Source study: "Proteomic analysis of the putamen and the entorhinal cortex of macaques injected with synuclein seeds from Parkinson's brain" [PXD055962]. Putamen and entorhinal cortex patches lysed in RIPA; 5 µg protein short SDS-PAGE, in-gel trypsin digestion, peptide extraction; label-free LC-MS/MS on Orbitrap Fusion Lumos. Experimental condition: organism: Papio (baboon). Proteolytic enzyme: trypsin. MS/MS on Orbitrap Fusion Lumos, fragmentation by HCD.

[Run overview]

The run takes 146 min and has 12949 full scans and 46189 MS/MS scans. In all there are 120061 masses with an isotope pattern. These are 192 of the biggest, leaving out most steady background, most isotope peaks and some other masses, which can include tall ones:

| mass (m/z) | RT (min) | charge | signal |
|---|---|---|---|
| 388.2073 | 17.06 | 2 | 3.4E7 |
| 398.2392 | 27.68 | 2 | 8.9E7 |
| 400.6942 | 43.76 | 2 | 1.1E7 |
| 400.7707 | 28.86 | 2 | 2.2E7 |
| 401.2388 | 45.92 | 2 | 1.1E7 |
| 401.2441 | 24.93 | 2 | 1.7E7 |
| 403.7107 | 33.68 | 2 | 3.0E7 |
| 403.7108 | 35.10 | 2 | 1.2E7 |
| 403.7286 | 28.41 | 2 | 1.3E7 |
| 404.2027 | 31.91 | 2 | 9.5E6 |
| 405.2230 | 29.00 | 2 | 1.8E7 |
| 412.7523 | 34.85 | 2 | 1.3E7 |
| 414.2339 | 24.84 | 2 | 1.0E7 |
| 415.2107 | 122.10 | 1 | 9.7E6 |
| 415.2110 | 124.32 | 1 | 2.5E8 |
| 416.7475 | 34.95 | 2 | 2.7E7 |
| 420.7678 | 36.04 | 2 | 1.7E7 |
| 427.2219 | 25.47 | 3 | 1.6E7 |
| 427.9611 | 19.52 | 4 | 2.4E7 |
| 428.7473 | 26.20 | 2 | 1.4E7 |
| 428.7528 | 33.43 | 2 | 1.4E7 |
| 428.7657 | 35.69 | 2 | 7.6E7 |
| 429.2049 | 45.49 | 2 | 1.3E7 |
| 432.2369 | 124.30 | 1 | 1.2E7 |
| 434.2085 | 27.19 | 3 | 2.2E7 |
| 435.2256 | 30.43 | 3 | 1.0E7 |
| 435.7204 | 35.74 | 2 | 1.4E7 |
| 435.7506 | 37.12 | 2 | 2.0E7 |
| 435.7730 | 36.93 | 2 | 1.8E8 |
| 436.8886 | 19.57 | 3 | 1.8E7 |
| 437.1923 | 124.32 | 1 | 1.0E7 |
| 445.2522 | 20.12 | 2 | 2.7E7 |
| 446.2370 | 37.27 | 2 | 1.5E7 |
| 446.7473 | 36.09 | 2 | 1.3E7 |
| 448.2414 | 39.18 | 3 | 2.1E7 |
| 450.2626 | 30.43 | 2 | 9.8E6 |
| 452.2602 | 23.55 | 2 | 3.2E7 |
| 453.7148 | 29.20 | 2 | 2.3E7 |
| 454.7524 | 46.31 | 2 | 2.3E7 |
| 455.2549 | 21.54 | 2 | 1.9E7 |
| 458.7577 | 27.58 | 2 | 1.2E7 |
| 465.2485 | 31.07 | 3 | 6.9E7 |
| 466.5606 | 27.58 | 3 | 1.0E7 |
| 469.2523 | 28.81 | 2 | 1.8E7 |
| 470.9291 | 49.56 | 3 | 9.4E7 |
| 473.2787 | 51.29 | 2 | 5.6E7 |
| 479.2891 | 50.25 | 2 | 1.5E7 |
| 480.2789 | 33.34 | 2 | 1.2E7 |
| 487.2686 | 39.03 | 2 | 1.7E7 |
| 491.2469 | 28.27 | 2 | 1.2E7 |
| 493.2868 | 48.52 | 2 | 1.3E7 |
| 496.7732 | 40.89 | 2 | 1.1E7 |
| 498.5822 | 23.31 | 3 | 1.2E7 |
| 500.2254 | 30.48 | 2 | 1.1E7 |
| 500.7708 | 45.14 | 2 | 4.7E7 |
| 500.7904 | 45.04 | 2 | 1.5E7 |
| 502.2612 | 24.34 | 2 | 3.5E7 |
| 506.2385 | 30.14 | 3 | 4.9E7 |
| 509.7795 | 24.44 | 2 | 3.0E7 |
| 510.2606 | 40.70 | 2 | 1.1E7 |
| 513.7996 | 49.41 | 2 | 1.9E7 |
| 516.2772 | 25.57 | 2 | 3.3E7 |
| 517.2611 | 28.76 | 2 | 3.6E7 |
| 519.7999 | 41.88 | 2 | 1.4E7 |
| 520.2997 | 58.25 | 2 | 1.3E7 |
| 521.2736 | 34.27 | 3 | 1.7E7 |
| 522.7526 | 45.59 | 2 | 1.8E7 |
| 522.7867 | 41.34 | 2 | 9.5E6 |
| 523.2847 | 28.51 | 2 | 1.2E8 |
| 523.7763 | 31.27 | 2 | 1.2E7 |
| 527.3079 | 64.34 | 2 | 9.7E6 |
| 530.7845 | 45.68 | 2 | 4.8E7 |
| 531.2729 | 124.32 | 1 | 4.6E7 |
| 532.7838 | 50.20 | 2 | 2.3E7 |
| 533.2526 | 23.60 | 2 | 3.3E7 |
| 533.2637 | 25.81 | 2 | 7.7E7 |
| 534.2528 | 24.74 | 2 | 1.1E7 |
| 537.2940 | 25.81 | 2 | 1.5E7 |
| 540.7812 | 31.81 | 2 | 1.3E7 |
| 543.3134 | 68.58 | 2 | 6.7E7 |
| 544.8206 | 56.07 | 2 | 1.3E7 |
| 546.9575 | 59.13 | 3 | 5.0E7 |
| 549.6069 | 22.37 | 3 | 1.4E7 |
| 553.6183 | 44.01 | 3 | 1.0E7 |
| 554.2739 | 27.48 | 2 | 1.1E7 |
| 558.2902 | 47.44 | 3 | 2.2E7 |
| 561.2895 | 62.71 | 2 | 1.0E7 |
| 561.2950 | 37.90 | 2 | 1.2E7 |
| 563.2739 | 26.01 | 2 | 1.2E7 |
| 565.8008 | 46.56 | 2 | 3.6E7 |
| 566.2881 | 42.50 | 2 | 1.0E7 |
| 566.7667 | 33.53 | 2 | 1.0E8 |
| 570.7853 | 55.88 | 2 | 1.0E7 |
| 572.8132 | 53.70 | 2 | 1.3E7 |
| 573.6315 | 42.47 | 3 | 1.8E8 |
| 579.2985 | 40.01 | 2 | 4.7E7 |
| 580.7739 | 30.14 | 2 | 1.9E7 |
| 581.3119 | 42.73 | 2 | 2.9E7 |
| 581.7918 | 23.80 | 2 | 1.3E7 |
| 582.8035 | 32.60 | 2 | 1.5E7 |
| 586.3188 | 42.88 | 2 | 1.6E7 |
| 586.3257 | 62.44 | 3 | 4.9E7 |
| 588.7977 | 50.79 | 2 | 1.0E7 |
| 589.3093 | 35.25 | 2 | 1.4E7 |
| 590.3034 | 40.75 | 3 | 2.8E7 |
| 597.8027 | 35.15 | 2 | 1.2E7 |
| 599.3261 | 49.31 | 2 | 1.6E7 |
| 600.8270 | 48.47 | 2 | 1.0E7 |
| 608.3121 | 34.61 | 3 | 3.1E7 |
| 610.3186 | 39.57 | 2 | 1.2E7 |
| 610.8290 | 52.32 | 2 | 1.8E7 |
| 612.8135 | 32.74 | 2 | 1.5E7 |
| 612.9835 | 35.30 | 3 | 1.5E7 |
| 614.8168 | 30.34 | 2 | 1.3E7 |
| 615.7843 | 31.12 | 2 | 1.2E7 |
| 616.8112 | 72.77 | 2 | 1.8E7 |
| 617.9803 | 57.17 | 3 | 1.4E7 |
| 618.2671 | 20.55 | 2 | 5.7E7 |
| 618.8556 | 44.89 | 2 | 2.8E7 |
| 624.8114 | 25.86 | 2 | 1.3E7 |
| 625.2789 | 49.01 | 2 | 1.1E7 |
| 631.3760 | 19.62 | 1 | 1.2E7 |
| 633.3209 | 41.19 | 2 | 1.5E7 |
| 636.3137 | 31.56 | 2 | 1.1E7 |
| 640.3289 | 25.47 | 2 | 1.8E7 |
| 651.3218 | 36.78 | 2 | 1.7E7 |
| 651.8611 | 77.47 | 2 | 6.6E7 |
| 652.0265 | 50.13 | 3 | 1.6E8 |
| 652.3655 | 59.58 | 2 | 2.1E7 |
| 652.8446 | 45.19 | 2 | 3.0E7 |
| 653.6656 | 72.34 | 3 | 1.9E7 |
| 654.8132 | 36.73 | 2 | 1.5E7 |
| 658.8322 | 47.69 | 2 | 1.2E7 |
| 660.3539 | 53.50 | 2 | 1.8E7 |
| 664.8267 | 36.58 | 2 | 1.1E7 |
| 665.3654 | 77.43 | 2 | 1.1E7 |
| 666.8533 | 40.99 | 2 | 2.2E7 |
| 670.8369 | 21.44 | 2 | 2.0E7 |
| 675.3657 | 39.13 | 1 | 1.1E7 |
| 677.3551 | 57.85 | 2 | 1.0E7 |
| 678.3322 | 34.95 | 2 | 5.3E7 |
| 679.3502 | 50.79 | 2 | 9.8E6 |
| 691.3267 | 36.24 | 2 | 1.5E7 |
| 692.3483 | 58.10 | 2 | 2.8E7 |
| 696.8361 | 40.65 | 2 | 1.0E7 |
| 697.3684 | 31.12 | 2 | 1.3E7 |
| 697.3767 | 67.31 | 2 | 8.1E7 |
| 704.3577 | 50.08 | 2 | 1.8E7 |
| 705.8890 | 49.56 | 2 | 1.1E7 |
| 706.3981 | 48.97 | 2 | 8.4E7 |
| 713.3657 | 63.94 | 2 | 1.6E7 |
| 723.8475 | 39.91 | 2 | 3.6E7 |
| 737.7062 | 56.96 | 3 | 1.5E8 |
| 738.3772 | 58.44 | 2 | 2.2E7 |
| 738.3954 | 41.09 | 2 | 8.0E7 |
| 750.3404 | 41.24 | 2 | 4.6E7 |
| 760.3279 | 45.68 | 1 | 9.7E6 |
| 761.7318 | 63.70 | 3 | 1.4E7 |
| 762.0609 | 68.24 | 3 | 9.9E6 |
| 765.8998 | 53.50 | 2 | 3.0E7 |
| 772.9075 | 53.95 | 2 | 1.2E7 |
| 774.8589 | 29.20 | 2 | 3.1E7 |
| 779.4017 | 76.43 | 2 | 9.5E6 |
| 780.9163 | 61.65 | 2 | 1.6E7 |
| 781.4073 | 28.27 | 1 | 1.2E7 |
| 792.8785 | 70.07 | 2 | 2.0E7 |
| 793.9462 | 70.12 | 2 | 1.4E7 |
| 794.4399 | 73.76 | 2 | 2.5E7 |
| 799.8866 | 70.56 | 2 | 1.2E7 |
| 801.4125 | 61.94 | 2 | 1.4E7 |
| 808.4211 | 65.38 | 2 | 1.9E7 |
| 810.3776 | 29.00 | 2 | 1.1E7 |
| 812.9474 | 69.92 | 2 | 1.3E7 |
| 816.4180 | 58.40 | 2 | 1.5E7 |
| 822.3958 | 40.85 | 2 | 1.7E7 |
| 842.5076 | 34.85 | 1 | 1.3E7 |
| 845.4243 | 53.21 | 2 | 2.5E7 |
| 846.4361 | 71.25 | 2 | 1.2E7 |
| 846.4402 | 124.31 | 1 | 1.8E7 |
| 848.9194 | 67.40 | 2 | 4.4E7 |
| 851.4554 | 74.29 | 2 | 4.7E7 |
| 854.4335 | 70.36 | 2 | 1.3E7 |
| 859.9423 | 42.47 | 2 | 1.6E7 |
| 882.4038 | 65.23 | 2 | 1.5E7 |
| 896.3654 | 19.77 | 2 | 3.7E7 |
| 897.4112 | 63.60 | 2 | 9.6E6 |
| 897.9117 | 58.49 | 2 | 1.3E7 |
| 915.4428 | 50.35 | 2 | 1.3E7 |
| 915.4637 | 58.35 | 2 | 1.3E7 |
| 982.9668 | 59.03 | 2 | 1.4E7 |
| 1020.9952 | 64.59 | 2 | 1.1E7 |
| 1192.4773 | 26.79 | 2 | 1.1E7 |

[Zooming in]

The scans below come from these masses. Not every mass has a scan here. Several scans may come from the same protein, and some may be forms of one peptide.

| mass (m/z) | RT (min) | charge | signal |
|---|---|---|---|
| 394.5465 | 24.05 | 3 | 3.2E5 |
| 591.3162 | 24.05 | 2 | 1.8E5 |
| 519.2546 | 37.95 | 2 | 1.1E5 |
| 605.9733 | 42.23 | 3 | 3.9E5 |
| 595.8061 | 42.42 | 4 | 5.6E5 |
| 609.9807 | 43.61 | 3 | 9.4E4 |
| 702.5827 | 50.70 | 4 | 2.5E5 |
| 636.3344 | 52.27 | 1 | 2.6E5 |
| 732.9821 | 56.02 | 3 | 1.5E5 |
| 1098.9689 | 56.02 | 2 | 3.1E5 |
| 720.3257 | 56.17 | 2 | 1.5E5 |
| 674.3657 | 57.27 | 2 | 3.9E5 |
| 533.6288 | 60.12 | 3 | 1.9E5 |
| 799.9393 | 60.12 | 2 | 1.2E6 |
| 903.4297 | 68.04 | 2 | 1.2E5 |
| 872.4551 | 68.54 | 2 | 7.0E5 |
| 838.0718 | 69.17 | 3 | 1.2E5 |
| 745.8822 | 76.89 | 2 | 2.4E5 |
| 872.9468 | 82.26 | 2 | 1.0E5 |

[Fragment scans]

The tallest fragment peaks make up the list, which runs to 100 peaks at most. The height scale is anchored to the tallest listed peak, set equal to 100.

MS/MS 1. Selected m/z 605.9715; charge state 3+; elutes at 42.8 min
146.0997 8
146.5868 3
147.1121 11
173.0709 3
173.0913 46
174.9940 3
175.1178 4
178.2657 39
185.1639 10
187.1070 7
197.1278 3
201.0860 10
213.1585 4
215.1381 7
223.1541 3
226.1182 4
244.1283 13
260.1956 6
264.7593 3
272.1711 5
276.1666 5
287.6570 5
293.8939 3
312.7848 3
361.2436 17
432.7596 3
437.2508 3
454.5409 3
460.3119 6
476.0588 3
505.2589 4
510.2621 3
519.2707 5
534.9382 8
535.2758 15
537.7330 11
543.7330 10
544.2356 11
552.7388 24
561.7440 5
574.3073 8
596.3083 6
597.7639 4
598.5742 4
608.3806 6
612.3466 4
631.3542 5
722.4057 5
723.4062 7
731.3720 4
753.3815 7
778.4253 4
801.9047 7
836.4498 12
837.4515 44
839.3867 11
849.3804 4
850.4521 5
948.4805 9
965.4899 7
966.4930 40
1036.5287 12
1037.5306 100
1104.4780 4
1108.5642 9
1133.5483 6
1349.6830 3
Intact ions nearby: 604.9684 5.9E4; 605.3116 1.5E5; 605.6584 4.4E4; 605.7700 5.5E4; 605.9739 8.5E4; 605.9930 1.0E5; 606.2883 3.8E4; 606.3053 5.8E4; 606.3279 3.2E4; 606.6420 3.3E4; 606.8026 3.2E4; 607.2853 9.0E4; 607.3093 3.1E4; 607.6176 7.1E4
Peptide candidates: no confident match
Some peaks fit a peptide that may have been co-isolated: TAAENDFVTLK (2+), giving 147.1121 (y1); 173.0913 (b2); 244.1283 (b3); 260.1956 (y2); 361.2436 (y3); 460.3119 (y4); 722.4057 (y6); 836.4498 (y7); 965.4899 (y8); 1036.5287 (y9)

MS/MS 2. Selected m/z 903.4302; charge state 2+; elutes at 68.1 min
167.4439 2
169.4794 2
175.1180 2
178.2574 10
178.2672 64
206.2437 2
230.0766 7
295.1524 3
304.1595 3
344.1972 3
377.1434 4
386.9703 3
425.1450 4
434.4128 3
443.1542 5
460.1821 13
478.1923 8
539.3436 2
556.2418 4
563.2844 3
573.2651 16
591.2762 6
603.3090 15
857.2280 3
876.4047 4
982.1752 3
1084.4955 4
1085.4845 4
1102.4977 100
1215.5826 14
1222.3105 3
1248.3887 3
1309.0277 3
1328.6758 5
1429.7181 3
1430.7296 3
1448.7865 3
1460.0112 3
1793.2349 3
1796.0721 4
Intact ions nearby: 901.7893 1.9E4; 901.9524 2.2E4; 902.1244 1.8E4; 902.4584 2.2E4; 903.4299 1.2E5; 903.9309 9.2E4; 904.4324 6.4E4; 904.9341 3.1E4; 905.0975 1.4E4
Peptide candidates: {"DNFTLIPEGTN[Deamidated]GIEER": "98%"}
Source protein: Dihydropyrimidinase-related protein 4 (DPYSL4, A0A096NSV5, Papio anubis)
Ions assigned: 175.1180 (y1); 304.1595 (y2); 603.3090 (y5); 876.4047 (y8); 1102.4977 (y10); 1215.5826 (y11); 1328.6758 (y12); 1429.7181 (y13); 230.0766 (b2); 377.1434 (b3); 478.1923 (b4); 591.2762 (b5); 1084.4955 (y10-18); 460.1821 (b4-18); 573.2651 (b5-18); 563.2844 (a5); 1430.7296 (y13 iso1)

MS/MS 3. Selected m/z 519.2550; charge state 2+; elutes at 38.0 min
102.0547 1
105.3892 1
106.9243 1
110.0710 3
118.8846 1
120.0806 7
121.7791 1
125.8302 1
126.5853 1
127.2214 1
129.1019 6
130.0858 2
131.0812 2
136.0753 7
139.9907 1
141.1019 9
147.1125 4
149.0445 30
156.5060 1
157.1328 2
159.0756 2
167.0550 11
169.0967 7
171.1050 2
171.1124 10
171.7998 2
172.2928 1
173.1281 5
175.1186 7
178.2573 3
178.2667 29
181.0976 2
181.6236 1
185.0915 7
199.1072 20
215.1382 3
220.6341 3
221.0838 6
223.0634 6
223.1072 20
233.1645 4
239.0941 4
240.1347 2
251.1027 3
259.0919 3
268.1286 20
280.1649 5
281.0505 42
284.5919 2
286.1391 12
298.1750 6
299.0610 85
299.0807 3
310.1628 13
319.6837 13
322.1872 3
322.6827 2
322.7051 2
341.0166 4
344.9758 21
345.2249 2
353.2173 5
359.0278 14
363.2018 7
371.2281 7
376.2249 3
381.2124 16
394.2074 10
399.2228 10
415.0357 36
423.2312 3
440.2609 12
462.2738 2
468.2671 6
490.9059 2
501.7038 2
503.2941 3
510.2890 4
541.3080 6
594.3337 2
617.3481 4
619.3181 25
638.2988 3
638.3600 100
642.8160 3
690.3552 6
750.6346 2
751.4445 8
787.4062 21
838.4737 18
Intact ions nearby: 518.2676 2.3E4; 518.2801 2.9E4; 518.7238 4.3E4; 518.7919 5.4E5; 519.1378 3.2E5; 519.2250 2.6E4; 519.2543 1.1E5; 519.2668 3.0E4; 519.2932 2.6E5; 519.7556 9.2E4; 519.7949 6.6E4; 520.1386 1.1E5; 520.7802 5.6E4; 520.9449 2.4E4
Peptide candidates: {"SYPAPAEFR": "90%"}
Source protein: Sulfurtransferase (MPST, A0A096NJU6, Papio anubis)
Ions assigned: 175.1186 (y1); 322.1872 (y2); 619.3181 (y5); 310.1628 (y5^2); 690.3552 (y6); 787.4062 (y7); 394.2074 (y7^2); 251.1027 (b2); 223.1072 (a2); 102.0547 (E immonium); 120.0806 (F immonium); 136.0753 (Y immonium)
Another precursor seems to contribute: TPSLPTPPAR (2+), giving 199.1072 (b2); 286.1391 (b3); 399.2228 (b4); 440.2609 (y4); 541.3080 (y5); 638.3600 (y6); 751.4445 (y7); 838.4737 (y8)

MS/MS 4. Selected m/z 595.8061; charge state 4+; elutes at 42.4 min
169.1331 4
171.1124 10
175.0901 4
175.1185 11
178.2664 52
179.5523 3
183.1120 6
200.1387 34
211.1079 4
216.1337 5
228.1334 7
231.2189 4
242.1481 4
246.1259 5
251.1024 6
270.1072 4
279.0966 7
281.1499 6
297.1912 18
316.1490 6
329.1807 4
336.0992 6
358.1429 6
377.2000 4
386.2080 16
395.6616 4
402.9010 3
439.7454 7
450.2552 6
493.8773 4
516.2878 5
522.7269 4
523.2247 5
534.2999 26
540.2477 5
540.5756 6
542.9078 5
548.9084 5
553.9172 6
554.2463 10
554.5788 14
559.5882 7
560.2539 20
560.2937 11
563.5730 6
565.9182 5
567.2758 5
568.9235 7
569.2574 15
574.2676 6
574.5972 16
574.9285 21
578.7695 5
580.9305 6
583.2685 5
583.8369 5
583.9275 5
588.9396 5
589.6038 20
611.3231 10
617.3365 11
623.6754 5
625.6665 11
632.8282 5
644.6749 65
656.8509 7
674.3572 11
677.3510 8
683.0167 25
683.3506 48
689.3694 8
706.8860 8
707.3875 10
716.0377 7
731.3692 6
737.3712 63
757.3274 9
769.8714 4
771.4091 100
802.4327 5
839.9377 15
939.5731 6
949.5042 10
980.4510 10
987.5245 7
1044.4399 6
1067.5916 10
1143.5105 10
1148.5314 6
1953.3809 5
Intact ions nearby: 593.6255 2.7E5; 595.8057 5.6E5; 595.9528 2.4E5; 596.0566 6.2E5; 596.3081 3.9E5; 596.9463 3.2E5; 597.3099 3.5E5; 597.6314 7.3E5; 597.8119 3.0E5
Peptide candidates: {"GLYDGPVHEVM[Oxidation]VPAKPGSGVQAR": "99%"}
Source protein: Dihydropyrimidinase-related protein 4 (DPYSL4, A0A096NSV5, Papio anubis)
Ions assigned: 175.1185 (y1); 617.3365 (y6); 674.3572 (y7); 771.4091 (y8); 386.2080 (y8^2); 450.2552 (y9^2); 1067.5916 (y11); 534.2999 (y11^2); 583.8369 (y12^2); 706.8860 (y14^2); 839.9377 (y16^2); 560.2937 (y16^3); 625.6665 (y18^3); 644.6749 (y19^3); 683.0167 (y20^3); 737.3712 (y21^3); 171.1124 (b2); 377.2000 (y8-18^2); 270.1072 (internal-DGP); 297.1912 (internal-PAK); 683.3506 (y20^3 iso1); 707.3875 (y14^2 iso1)

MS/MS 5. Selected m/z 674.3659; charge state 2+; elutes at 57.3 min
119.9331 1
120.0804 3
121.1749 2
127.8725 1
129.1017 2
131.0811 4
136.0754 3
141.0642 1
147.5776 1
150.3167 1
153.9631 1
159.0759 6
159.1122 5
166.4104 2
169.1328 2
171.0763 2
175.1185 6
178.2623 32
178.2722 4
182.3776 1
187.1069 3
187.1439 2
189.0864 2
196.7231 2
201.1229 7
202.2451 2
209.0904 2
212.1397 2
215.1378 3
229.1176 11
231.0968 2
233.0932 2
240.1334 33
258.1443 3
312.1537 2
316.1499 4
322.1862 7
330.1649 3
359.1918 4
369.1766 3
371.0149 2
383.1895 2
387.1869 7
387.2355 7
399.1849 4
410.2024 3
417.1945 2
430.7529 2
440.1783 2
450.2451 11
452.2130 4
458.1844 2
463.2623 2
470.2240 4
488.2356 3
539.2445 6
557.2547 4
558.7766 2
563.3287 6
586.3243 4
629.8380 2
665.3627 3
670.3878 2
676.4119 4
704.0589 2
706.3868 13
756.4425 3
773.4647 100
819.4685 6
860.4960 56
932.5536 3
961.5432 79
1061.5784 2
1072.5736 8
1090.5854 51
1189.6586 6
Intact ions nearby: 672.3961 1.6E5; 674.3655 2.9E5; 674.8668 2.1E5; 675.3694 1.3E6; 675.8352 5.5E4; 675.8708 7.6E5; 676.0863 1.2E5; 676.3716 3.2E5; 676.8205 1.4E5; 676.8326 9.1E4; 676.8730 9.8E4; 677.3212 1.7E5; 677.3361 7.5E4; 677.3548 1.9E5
Peptide candidates: {"ASVETSPLLQFR": "99%"}
Source protein: Diphosphomevalonate decarboxylase (MVD, A0A096NW35, Papio anubis)
Ions assigned: 175.1185 (y1); 322.1862 (y2); 450.2451 (y3); 563.3287 (y4); 676.4119 (y5); 773.4647 (y6); 387.2355 (y6^2); 860.4960 (y7); 430.7529 (y7^2); 961.5432 (y8); 1090.5854 (y9); 1189.6586 (y10); 159.0759 (b2); 258.1443 (b3); 387.1869 (b4); 488.2356 (b5); 756.4425 (y6-17); 1072.5736 (y9-18); 586.3243 (y10-18^2); 629.8380 (y11-18^2); 141.0642 (b2-18); 240.1334 (b3-18); 369.1766 (b4-18); 470.2240 (b5-18); 557.2547 (b6-18); 131.0811 (a2); 359.1918 (a4); 665.3627 (precursor-18^2); 159.1122 (internal-SV-28); 171.0763 (internal-TS-18); 187.1069 (internal-SV); 189.0864 (internal-TS); 201.1229 (internal-VE-28); 229.1176 (internal-VE); 231.0968 (internal-ET); 312.1537 (internal-VET-18); 316.1499 (internal-SVE); 330.1649 (internal-VET); 417.1945 (internal-SVET); 120.0804 (F immonium)

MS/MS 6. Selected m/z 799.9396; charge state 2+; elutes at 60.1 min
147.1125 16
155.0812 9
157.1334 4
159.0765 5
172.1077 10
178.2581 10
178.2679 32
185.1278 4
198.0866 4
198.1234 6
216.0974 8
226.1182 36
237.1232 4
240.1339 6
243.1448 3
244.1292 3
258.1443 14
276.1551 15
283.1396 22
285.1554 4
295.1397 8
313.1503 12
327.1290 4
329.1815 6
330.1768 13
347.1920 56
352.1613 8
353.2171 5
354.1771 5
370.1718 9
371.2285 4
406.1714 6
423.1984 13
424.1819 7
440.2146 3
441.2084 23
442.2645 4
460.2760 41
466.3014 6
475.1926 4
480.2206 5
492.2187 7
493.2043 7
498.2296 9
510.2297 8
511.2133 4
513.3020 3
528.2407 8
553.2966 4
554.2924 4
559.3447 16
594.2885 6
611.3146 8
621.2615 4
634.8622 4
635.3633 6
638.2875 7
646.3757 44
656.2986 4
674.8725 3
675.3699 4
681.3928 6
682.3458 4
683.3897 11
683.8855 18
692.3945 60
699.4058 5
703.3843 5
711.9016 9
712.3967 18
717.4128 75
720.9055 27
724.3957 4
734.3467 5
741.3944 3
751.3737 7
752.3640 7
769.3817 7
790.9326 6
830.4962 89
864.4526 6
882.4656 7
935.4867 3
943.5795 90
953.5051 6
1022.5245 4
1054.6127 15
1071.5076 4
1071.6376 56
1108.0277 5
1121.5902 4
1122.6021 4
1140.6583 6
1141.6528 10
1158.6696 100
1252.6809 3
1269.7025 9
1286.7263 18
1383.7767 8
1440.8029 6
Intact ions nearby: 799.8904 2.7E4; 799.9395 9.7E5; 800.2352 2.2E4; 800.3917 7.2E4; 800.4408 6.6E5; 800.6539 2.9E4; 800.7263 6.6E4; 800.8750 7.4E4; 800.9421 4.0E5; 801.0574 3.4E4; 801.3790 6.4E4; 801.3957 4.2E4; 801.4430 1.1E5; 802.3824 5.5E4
Peptide candidates: {"SAGPQSQLLASVIAEK": "99%"}
Source protein: Adducin 2 (ADD2, A0A096N0H9, Papio anubis)
Ions assigned: 147.1125 (y1); 276.1551 (y2); 347.1920 (y3); 460.2760 (y4); 559.3447 (y5); 646.3757 (y6); 717.4128 (y7); 830.4962 (y8); 943.5795 (y9); 1071.6376 (y10); 1158.6696 (y11); 1286.7263 (y12); 1383.7767 (y13); 692.3945 (y13^2); 1440.8029 (y14); 720.9055 (y14^2); 159.0765 (b2); 216.0974 (b3); 313.1503 (b4); 441.2084 (b5); 528.2407 (b6); 656.2986 (b7); 769.3817 (b8); 882.4656 (b9); 953.5051 (b10); 1252.6809 (b13); 258.1443 (y2-18); 329.1815 (y3-18); 442.2645 (y4-18); 699.4058 (y7-18); 1054.6127 (y10-17); 1140.6583 (y11-18); 1141.6528 (y11-17); 1269.7025 (y12-17); 634.8622 (y12-18^2); 683.3897 (y13-18^2); 683.8855 (y13-17^2); 711.9016 (y14-18^2); 712.3967 (y14-17^2); 198.0866 (b3-18); 295.1397 (b4-18); 423.1984 (b5-18); 424.1819 (b5-17); 510.2297 (b6-18); 511.2133 (b6-17); 638.2875 (b7-18); 751.3737 (b8-18); 864.4526 (b9-18); 935.4867 (b10-18); 1022.5245 (b11-18); 1121.5902 (b12-18); 285.1554 (a4); 790.9326 (precursor-18^2); 155.0812 (internal-GP); 157.1334 (internal-LA-28); 185.1278 (internal-LA); 198.1234 (internal-PQ-28); 226.1182 (internal-PQ); 283.1396 (internal-GPQ); 354.1771 (internal-AGPQ); 370.1718 (internal-GPQS); 371.2285 (internal-LASV); 554.2924 (internal-PQSQL); 635.3633 (y12-18^2 iso1); 1122.6021 (b12-18 iso1)

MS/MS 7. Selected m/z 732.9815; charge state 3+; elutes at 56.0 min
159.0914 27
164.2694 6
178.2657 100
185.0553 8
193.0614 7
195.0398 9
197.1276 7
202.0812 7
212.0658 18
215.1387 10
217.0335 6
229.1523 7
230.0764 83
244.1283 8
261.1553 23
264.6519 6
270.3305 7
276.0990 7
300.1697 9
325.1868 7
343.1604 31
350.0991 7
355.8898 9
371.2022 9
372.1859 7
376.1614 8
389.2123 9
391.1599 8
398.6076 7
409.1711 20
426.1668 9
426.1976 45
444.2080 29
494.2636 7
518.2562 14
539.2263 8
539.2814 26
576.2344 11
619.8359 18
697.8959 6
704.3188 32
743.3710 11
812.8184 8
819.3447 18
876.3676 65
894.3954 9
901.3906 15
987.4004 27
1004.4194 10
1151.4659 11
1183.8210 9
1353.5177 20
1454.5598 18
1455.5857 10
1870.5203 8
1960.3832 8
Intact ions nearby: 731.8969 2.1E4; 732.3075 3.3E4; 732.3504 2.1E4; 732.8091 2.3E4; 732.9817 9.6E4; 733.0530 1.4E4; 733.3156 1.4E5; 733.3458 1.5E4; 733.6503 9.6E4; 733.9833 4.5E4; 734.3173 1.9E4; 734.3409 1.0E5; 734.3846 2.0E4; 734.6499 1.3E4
Peptide candidates: {"DNLTLWTSDM[Oxidation]QGDGEEQNK": "99%"}
Source protein: 14-3-3 protein epsilon (YWHAE, A0A096P296, Papio anubis)
Ions assigned: 261.1553 (y2); 389.2123 (y3); 518.2562 (y4); 704.3188 (y6); 819.3447 (y7); 876.3676 (y8); 1004.4194 (y9); 1151.4659 (y10); 576.2344 (y10^2); 1353.5177 (y12); 1454.5598 (y13); 230.0764 (b2); 343.1604 (b3); 444.2080 (b4); 743.3710 (b6); 244.1283 (y2-17); 371.2022 (y3-18); 372.1859 (y3-17); 987.4004 (y9-17); 212.0658 (b2-18); 426.1976 (b4-18); 539.2814 (b5-18); 202.0812 (a2); 197.1276 (internal-LT-18); 215.1387 (internal-LT); 276.0990 (internal-M[Oxidation]Q); 300.1697 (internal-LW); 350.0991 (internal-SDM[Oxidation]); 159.0914 (W immonium)

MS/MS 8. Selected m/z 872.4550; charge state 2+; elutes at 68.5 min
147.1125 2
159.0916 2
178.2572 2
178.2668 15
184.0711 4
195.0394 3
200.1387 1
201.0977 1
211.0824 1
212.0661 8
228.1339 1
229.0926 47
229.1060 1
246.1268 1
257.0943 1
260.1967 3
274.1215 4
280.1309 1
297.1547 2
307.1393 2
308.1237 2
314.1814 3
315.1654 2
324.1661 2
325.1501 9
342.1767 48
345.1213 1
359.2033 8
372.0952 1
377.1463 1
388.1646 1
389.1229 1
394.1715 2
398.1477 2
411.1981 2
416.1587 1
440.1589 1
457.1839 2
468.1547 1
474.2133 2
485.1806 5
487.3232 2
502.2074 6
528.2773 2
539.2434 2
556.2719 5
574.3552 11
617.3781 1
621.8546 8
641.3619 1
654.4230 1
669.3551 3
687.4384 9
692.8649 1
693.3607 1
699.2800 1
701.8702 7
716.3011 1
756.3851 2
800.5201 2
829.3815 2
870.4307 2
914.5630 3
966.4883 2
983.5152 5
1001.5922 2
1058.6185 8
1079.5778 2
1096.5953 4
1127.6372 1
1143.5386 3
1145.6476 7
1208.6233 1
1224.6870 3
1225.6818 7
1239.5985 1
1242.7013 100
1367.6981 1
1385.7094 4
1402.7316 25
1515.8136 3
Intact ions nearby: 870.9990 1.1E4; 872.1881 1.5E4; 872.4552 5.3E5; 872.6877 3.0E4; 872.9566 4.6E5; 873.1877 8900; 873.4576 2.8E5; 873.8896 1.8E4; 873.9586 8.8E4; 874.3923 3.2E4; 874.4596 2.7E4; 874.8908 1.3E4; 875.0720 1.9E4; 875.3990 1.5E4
Peptide candidates: {"NNLC[Carbamidomethyl]PSGSNIISNLLK": "99%"}
Source protein: Tetraspanin (CD81, A0A096MQE9, Papio anubis)
Ions assigned: 147.1125 (y1); 260.1967 (y2); 487.3232 (y4); 574.3552 (y5); 687.4384 (y6); 800.5201 (y7); 914.5630 (y8); 1001.5922 (y9); 1058.6185 (y10); 1145.6476 (y11); 1242.7013 (y12); 621.8546 (y12^2); 1402.7316 (y13); 701.8702 (y13^2); 1515.8136 (y14); 229.0926 (b2); 342.1767 (b3); 502.2074 (b4); 1127.6372 (y11-18); 1224.6870 (y12-18); 1225.6818 (y12-17); 1385.7094 (y13-17); 692.8649 (y13-18^2); 693.3607 (y13-17^2); 211.0824 (b2-18); 212.0661 (b2-17); 324.1661 (b3-18); 325.1501 (b3-17); 485.1806 (b4-17); 201.0977 (a2); 314.1814 (a3); 474.2133 (a4); 200.1387 (internal-NL-28); 228.1339 (internal-NL); 246.1268 (internal-LC[Carbamidomethyl]-28); 274.1215 (internal-LC[Carbamidomethyl]); 297.1547 (internal-SNI-18); 315.1654 (internal-SNI); 345.1213 (internal-C[Carbamidomethyl]PS); 388.1646 (internal-NLC[Carbamidomethyl]); 556.2719 (internal-PSGSNI)

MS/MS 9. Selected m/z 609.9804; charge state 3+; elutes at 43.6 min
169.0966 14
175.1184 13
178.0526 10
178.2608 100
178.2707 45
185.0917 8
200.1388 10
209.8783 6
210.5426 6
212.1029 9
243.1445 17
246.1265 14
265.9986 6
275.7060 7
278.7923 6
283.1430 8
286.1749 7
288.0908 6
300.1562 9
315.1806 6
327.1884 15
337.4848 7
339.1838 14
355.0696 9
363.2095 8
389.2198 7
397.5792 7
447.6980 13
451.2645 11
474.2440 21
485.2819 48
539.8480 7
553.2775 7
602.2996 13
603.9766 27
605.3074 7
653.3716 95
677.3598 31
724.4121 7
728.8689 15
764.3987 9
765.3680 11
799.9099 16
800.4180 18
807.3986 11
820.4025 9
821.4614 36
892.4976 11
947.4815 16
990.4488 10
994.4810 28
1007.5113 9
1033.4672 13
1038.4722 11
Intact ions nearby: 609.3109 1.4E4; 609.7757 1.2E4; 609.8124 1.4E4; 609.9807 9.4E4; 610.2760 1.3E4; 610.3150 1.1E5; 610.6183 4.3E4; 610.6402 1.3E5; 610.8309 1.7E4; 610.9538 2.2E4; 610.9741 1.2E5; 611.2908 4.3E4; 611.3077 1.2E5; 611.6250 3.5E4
Peptide candidates: {"QTAASAGLVDAPAPAPAAAR + a sodium ion in place of a proton (+21.982 Da) (site open)": "40%"}
Source protein: Synapsin-2 (SYN2, A0A096MUZ6, Papio anubis), if the peptide is right
Ions assigned: 175.1184 (y1); 485.2819 (y5); 243.1445 (y5^2); 653.3716 (y7); 327.1884 (y7^2); 724.4121 (y8); 821.4614 (y9); 892.4976 (y10); 764.3987 (y17^2); 799.9099 (y18^2); 212.1029 (b2-18); 283.1430 (b3-18); 990.4488 (b11-17); 603.9766 (precursor-18^3); 800.4180 (y18^2 iso1)

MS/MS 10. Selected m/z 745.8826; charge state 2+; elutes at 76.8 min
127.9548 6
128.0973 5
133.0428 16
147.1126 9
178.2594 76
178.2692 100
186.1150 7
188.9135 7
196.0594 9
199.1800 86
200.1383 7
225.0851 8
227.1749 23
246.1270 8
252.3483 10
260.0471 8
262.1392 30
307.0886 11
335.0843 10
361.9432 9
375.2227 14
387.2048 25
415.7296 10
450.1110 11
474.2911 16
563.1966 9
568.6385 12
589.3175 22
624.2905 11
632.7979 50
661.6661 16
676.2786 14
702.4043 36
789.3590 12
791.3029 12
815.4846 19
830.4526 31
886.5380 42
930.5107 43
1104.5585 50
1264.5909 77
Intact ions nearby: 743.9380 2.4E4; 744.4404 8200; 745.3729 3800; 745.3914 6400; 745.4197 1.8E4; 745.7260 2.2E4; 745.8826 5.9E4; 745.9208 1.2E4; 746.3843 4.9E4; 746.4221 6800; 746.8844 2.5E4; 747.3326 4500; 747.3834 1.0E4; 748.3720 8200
Peptide candidates: {"LIC[Carbamidomethyl]C[Propionamide]DILDVLDK": "90%"}
Source protein: 14-3-3 protein epsilon (YWHAE, A0A096P296, Papio anubis)
Ions assigned: 147.1126 (y1); 262.1392 (y2); 375.2227 (y3); 474.2911 (y4); 589.3175 (y5); 702.4043 (y6); 815.4846 (y7); 930.5107 (y8); 1104.5585 (y9); 1264.5909 (y10); 632.7979 (y10^2); 227.1749 (b2); 387.2048 (b3); 676.2786 (b5); 789.3590 (b6); 624.2905 (y10-17^2); 199.1800 (a2); 307.0886 (internal-C[Carbamidomethyl]C[Propionamide]-28); 335.0843 (internal-C[Carbamidomethyl]C[Propionamide]); 450.1110 (internal-C[Carbamidomethyl]C[Propionamide]D); 563.1966 (internal-IC[Carbamidomethyl]C[Propionamide]D); 133.0428 (C(cam) immonium)

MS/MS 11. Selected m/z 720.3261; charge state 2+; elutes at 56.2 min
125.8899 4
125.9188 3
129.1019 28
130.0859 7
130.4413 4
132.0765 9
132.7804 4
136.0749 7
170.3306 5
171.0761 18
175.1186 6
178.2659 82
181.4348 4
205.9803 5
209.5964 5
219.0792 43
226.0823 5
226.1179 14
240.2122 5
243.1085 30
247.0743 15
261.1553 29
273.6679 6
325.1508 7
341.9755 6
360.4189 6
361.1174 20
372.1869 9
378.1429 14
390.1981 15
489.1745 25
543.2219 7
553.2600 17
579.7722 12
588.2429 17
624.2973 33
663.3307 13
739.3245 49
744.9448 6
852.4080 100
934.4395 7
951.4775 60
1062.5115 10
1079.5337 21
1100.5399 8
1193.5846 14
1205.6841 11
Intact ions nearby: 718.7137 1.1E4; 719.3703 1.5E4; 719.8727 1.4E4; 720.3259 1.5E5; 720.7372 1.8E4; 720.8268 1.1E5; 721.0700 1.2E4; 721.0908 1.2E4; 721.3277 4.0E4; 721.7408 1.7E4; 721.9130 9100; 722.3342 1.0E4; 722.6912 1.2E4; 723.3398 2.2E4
Peptide candidates: {"DMNQVLDAYENK": "99%"}
Source protein: Tryptophan--tRNA ligase, cytoplasmic (WARS1, A0A096NJR9, Papio anubis)
Ions assigned: 261.1553 (y2); 390.1981 (y3); 553.2600 (y4); 624.2973 (y5); 739.3245 (y6); 852.4080 (y7); 951.4775 (y8); 1079.5337 (y9); 1193.5846 (y10); 247.0743 (b2); 361.1174 (b3); 489.1745 (b4); 588.2429 (b5); 129.1019 (y1-18); 130.0859 (y1-17); 372.1869 (y3-18); 1062.5115 (y9-17); 219.0792 (a2); 243.1085 (internal-NQ); 136.0749 (Y immonium)

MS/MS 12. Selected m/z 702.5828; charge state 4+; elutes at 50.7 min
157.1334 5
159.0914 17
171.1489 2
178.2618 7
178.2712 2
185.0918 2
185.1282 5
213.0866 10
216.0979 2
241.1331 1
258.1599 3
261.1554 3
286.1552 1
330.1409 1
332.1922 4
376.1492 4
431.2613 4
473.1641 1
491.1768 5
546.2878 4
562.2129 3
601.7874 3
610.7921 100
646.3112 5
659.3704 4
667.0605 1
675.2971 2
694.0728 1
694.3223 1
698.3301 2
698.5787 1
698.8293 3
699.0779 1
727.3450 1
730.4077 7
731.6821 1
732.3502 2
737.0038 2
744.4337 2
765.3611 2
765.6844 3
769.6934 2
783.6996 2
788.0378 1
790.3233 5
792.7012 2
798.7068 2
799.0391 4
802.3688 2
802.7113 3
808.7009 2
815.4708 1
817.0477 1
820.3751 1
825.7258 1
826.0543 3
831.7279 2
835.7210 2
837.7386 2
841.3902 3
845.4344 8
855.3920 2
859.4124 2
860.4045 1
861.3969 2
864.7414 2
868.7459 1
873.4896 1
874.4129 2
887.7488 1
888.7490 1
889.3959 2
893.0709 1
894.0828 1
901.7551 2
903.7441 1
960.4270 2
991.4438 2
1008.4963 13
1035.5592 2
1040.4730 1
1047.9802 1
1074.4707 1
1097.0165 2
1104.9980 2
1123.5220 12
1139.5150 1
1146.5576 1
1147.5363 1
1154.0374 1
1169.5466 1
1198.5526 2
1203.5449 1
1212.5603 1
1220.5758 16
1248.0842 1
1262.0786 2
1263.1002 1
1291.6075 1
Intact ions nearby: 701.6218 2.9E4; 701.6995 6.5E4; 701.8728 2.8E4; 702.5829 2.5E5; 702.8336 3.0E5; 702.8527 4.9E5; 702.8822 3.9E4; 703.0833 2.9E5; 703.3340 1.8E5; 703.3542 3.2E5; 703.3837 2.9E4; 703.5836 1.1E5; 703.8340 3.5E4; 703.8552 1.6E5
Peptide candidates: unassigned

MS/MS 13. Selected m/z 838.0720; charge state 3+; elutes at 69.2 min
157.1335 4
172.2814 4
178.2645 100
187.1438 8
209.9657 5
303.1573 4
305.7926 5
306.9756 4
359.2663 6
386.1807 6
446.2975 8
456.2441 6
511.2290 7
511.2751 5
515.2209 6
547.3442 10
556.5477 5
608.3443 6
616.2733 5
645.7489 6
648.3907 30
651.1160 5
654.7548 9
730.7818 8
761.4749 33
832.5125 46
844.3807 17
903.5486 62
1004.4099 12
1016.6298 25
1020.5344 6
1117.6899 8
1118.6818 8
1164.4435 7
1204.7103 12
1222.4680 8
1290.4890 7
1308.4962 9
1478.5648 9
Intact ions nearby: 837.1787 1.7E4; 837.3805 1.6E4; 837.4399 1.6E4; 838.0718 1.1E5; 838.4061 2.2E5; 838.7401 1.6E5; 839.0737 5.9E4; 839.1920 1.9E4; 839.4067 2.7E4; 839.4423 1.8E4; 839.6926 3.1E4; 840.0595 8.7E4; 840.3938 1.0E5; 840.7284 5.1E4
Peptide candidates: {"TFHETLDC[Carbamidomethyl]C[Carbamidomethyl]GSSTLAALTTSVLK": "99%"}
Source protein: Tetraspanin (CD81, A0A096MQE9, Papio anubis)
Ions assigned: 359.2663 (y3); 446.2975 (y4); 547.3442 (y5); 648.3907 (y6); 761.4749 (y7); 832.5125 (y8); 903.5486 (y9); 1016.6298 (y10); 1117.6899 (y11); 1204.7103 (y12); 386.1807 (b3); 515.2209 (b4); 616.2733 (b5); 844.3807 (b7); 1004.4099 (b8); 1164.4435 (b9); 1308.4962 (b11); 654.7548 (b11^2); 1290.4890 (b11-18); 645.7489 (b11-18^2); 1478.5648 (b13-18)

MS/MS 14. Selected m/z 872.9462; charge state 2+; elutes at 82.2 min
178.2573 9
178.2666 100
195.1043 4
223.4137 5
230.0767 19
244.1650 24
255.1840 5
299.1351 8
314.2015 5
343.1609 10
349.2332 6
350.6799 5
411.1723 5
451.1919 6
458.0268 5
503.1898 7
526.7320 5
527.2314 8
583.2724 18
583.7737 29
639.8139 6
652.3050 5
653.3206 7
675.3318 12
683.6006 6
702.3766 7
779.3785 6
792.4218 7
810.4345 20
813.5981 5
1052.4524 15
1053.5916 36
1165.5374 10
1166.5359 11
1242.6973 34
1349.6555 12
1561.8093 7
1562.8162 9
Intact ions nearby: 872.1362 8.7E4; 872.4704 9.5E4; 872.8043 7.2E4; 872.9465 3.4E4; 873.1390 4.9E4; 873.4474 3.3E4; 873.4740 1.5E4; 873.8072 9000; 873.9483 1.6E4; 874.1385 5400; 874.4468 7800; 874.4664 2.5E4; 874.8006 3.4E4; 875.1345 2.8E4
Peptide candidates: {"NN[Deamidated]LC[Carbamidomethyl]PSGSNIISNLLK": "35%", "N[Deamidated]NLC[Carbamidomethyl]PSGSNIISNLLK": "25%"}
The doubt is over which residue is modified.
Source protein: Tetraspanin (CD81, A0A096MQE9, Papio anubis), if the peptide is right
Ions assigned (top candidate): 1242.6973 (y12); 230.0767 (b2); 343.1609 (b3); 503.1898 (b4)

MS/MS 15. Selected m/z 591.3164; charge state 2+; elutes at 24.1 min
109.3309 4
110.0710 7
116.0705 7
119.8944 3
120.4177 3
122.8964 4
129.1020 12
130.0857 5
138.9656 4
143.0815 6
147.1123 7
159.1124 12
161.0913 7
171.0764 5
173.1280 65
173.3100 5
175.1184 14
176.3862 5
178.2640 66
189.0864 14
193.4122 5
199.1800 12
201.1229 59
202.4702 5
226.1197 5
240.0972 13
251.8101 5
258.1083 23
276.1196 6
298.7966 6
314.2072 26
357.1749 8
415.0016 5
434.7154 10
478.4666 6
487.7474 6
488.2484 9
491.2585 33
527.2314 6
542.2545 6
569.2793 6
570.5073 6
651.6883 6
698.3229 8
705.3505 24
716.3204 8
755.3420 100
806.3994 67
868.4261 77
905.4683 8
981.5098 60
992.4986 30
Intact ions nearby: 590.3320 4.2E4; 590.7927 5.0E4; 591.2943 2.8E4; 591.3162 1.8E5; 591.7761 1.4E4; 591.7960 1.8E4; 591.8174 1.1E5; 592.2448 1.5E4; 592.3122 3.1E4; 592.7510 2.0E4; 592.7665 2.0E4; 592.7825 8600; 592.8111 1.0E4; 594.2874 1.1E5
Peptide candidates: {"TVIIGEQEHR": "99%"}
Source protein: ATCAY kinesin light chain interacting caytaxin (ATCAY, A0A0A0MWS6, Papio anubis)
Ions assigned: 175.1184 (y1); 569.2793 (y4); 698.3229 (y5); 755.3420 (y6); 868.4261 (y7); 434.7154 (y7^2); 981.5098 (y8); 491.2585 (y8^2); 201.1229 (b2); 314.2072 (b3); 173.1280 (a2); 240.0972 (internal-EQ-18); 258.1083 (internal-EQ); 110.0710 (H immonium)

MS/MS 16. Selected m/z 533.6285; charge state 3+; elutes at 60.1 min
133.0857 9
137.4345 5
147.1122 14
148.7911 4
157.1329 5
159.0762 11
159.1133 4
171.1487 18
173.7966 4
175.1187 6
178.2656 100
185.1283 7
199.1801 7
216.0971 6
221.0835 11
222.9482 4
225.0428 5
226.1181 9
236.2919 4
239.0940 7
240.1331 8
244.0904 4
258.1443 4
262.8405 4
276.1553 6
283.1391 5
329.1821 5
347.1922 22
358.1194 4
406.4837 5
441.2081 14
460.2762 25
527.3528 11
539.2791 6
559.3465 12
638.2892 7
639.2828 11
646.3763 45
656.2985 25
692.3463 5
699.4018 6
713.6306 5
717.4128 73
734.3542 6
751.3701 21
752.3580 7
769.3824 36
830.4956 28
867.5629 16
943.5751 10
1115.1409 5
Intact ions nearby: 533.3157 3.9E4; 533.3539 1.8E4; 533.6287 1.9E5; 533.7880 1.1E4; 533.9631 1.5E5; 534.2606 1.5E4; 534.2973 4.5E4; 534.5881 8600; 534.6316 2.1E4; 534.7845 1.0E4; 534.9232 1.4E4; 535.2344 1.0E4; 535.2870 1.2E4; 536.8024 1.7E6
Same neutral mass as scan 6, at another charge and at about the same time. The peaks in common include scan 6's y2, y3, y4, y5, y6, y7, y8 and y9.
Peptide candidates: {"SAGPQSQLLASVIAEK": "99%"}
Source protein: Adducin 2 (ADD2, A0A096N0H9, Papio anubis)
Ions assigned: 147.1122 (y1); 276.1553 (y2); 347.1922 (y3); 460.2762 (y4); 559.3465 (y5); 646.3763 (y6); 717.4128 (y7); 830.4956 (y8); 943.5751 (y9); 159.0762 (b2); 216.0971 (b3); 441.2081 (b5); 656.2985 (b7); 769.3824 (b8); 258.1443 (y2-18); 329.1821 (y3-18); 699.4018 (y7-18); 638.2892 (b7-18); 751.3701 (b8-18); 752.3580 (b8-17); 157.1329 (internal-LA-28); 185.1283 (internal-LA); 226.1181 (internal-PQ); 283.1391 (internal-GPQ)

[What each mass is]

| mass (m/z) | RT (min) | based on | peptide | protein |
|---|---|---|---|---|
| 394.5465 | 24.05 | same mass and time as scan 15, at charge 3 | TVIIGEQEHR | ATCAY |
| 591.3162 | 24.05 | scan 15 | TVIIGEQEHR | ATCAY |
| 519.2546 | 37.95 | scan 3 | SYPAPAEFR | MPST |
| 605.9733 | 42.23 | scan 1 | no label | - |
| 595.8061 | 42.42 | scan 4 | GLYDGPVHEVM[Oxidation]VPAKPGSGVQAR | DPYSL4 |
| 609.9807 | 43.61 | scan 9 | QTAASAGLVDAPAPAPAAAR and a sodium ion in place of a proton (+21.982 Da), position not fixed by the fragments (only a guess) | SYN2, if the peptide is right |
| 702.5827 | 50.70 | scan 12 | no label | - |
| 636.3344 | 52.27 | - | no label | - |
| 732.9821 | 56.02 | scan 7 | DNLTLWTSDM[Oxidation]QGDGEEQNK | YWHAE |
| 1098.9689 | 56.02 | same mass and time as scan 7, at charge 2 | DNLTLWTSDM[Oxidation]QGDGEEQNK | YWHAE |
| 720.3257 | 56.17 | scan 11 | DMNQVLDAYENK | WARS1 |
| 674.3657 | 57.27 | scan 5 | ASVETSPLLQFR | MVD |
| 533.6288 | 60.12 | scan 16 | SAGPQSQLLASVIAEK | ADD2 |
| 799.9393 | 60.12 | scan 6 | SAGPQSQLLASVIAEK | ADD2 |
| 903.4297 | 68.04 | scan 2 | DNFTLIPEGTN[Deamidated]GIEER | DPYSL4 |
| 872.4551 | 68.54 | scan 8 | NNLC[Carbamidomethyl]PSGSNIISNLLK | CD81 |
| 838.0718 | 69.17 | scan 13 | TFHETLDC[Carbamidomethyl]C[Carbamidomethyl]GSSTLAALTTSVLK | CD81 |
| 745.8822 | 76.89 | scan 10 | LIC[Carbamidomethyl]C[Propionamide]DILDVLDK | YWHAE |
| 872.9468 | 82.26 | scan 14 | NN[Deamidated]LC[Carbamidomethyl]PSGSNIISNLLK (only a guess) | CD81, if the peptide is right |

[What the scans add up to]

- Scans 2 and 4: 2 peptides of Dihydropyrimidinase-related protein 4 (DPYSL4, A0A096NSV5, Papio anubis). These scans cover residues 346-361 and 497-519 of its 572 residues.
- Scans 7 and 10: 2 peptides of 14-3-3 protein epsilon (YWHAE, A0A096P296, Papio anubis). These scans cover residues 95-106 and 226-244 of its 255 residues.
- Scans 8 and 13: 2 peptides of Tetraspanin (CD81, A0A096MQE9, Papio anubis). These scans cover residues 149-187 of its 236 residues. Scan 14 may belong here too.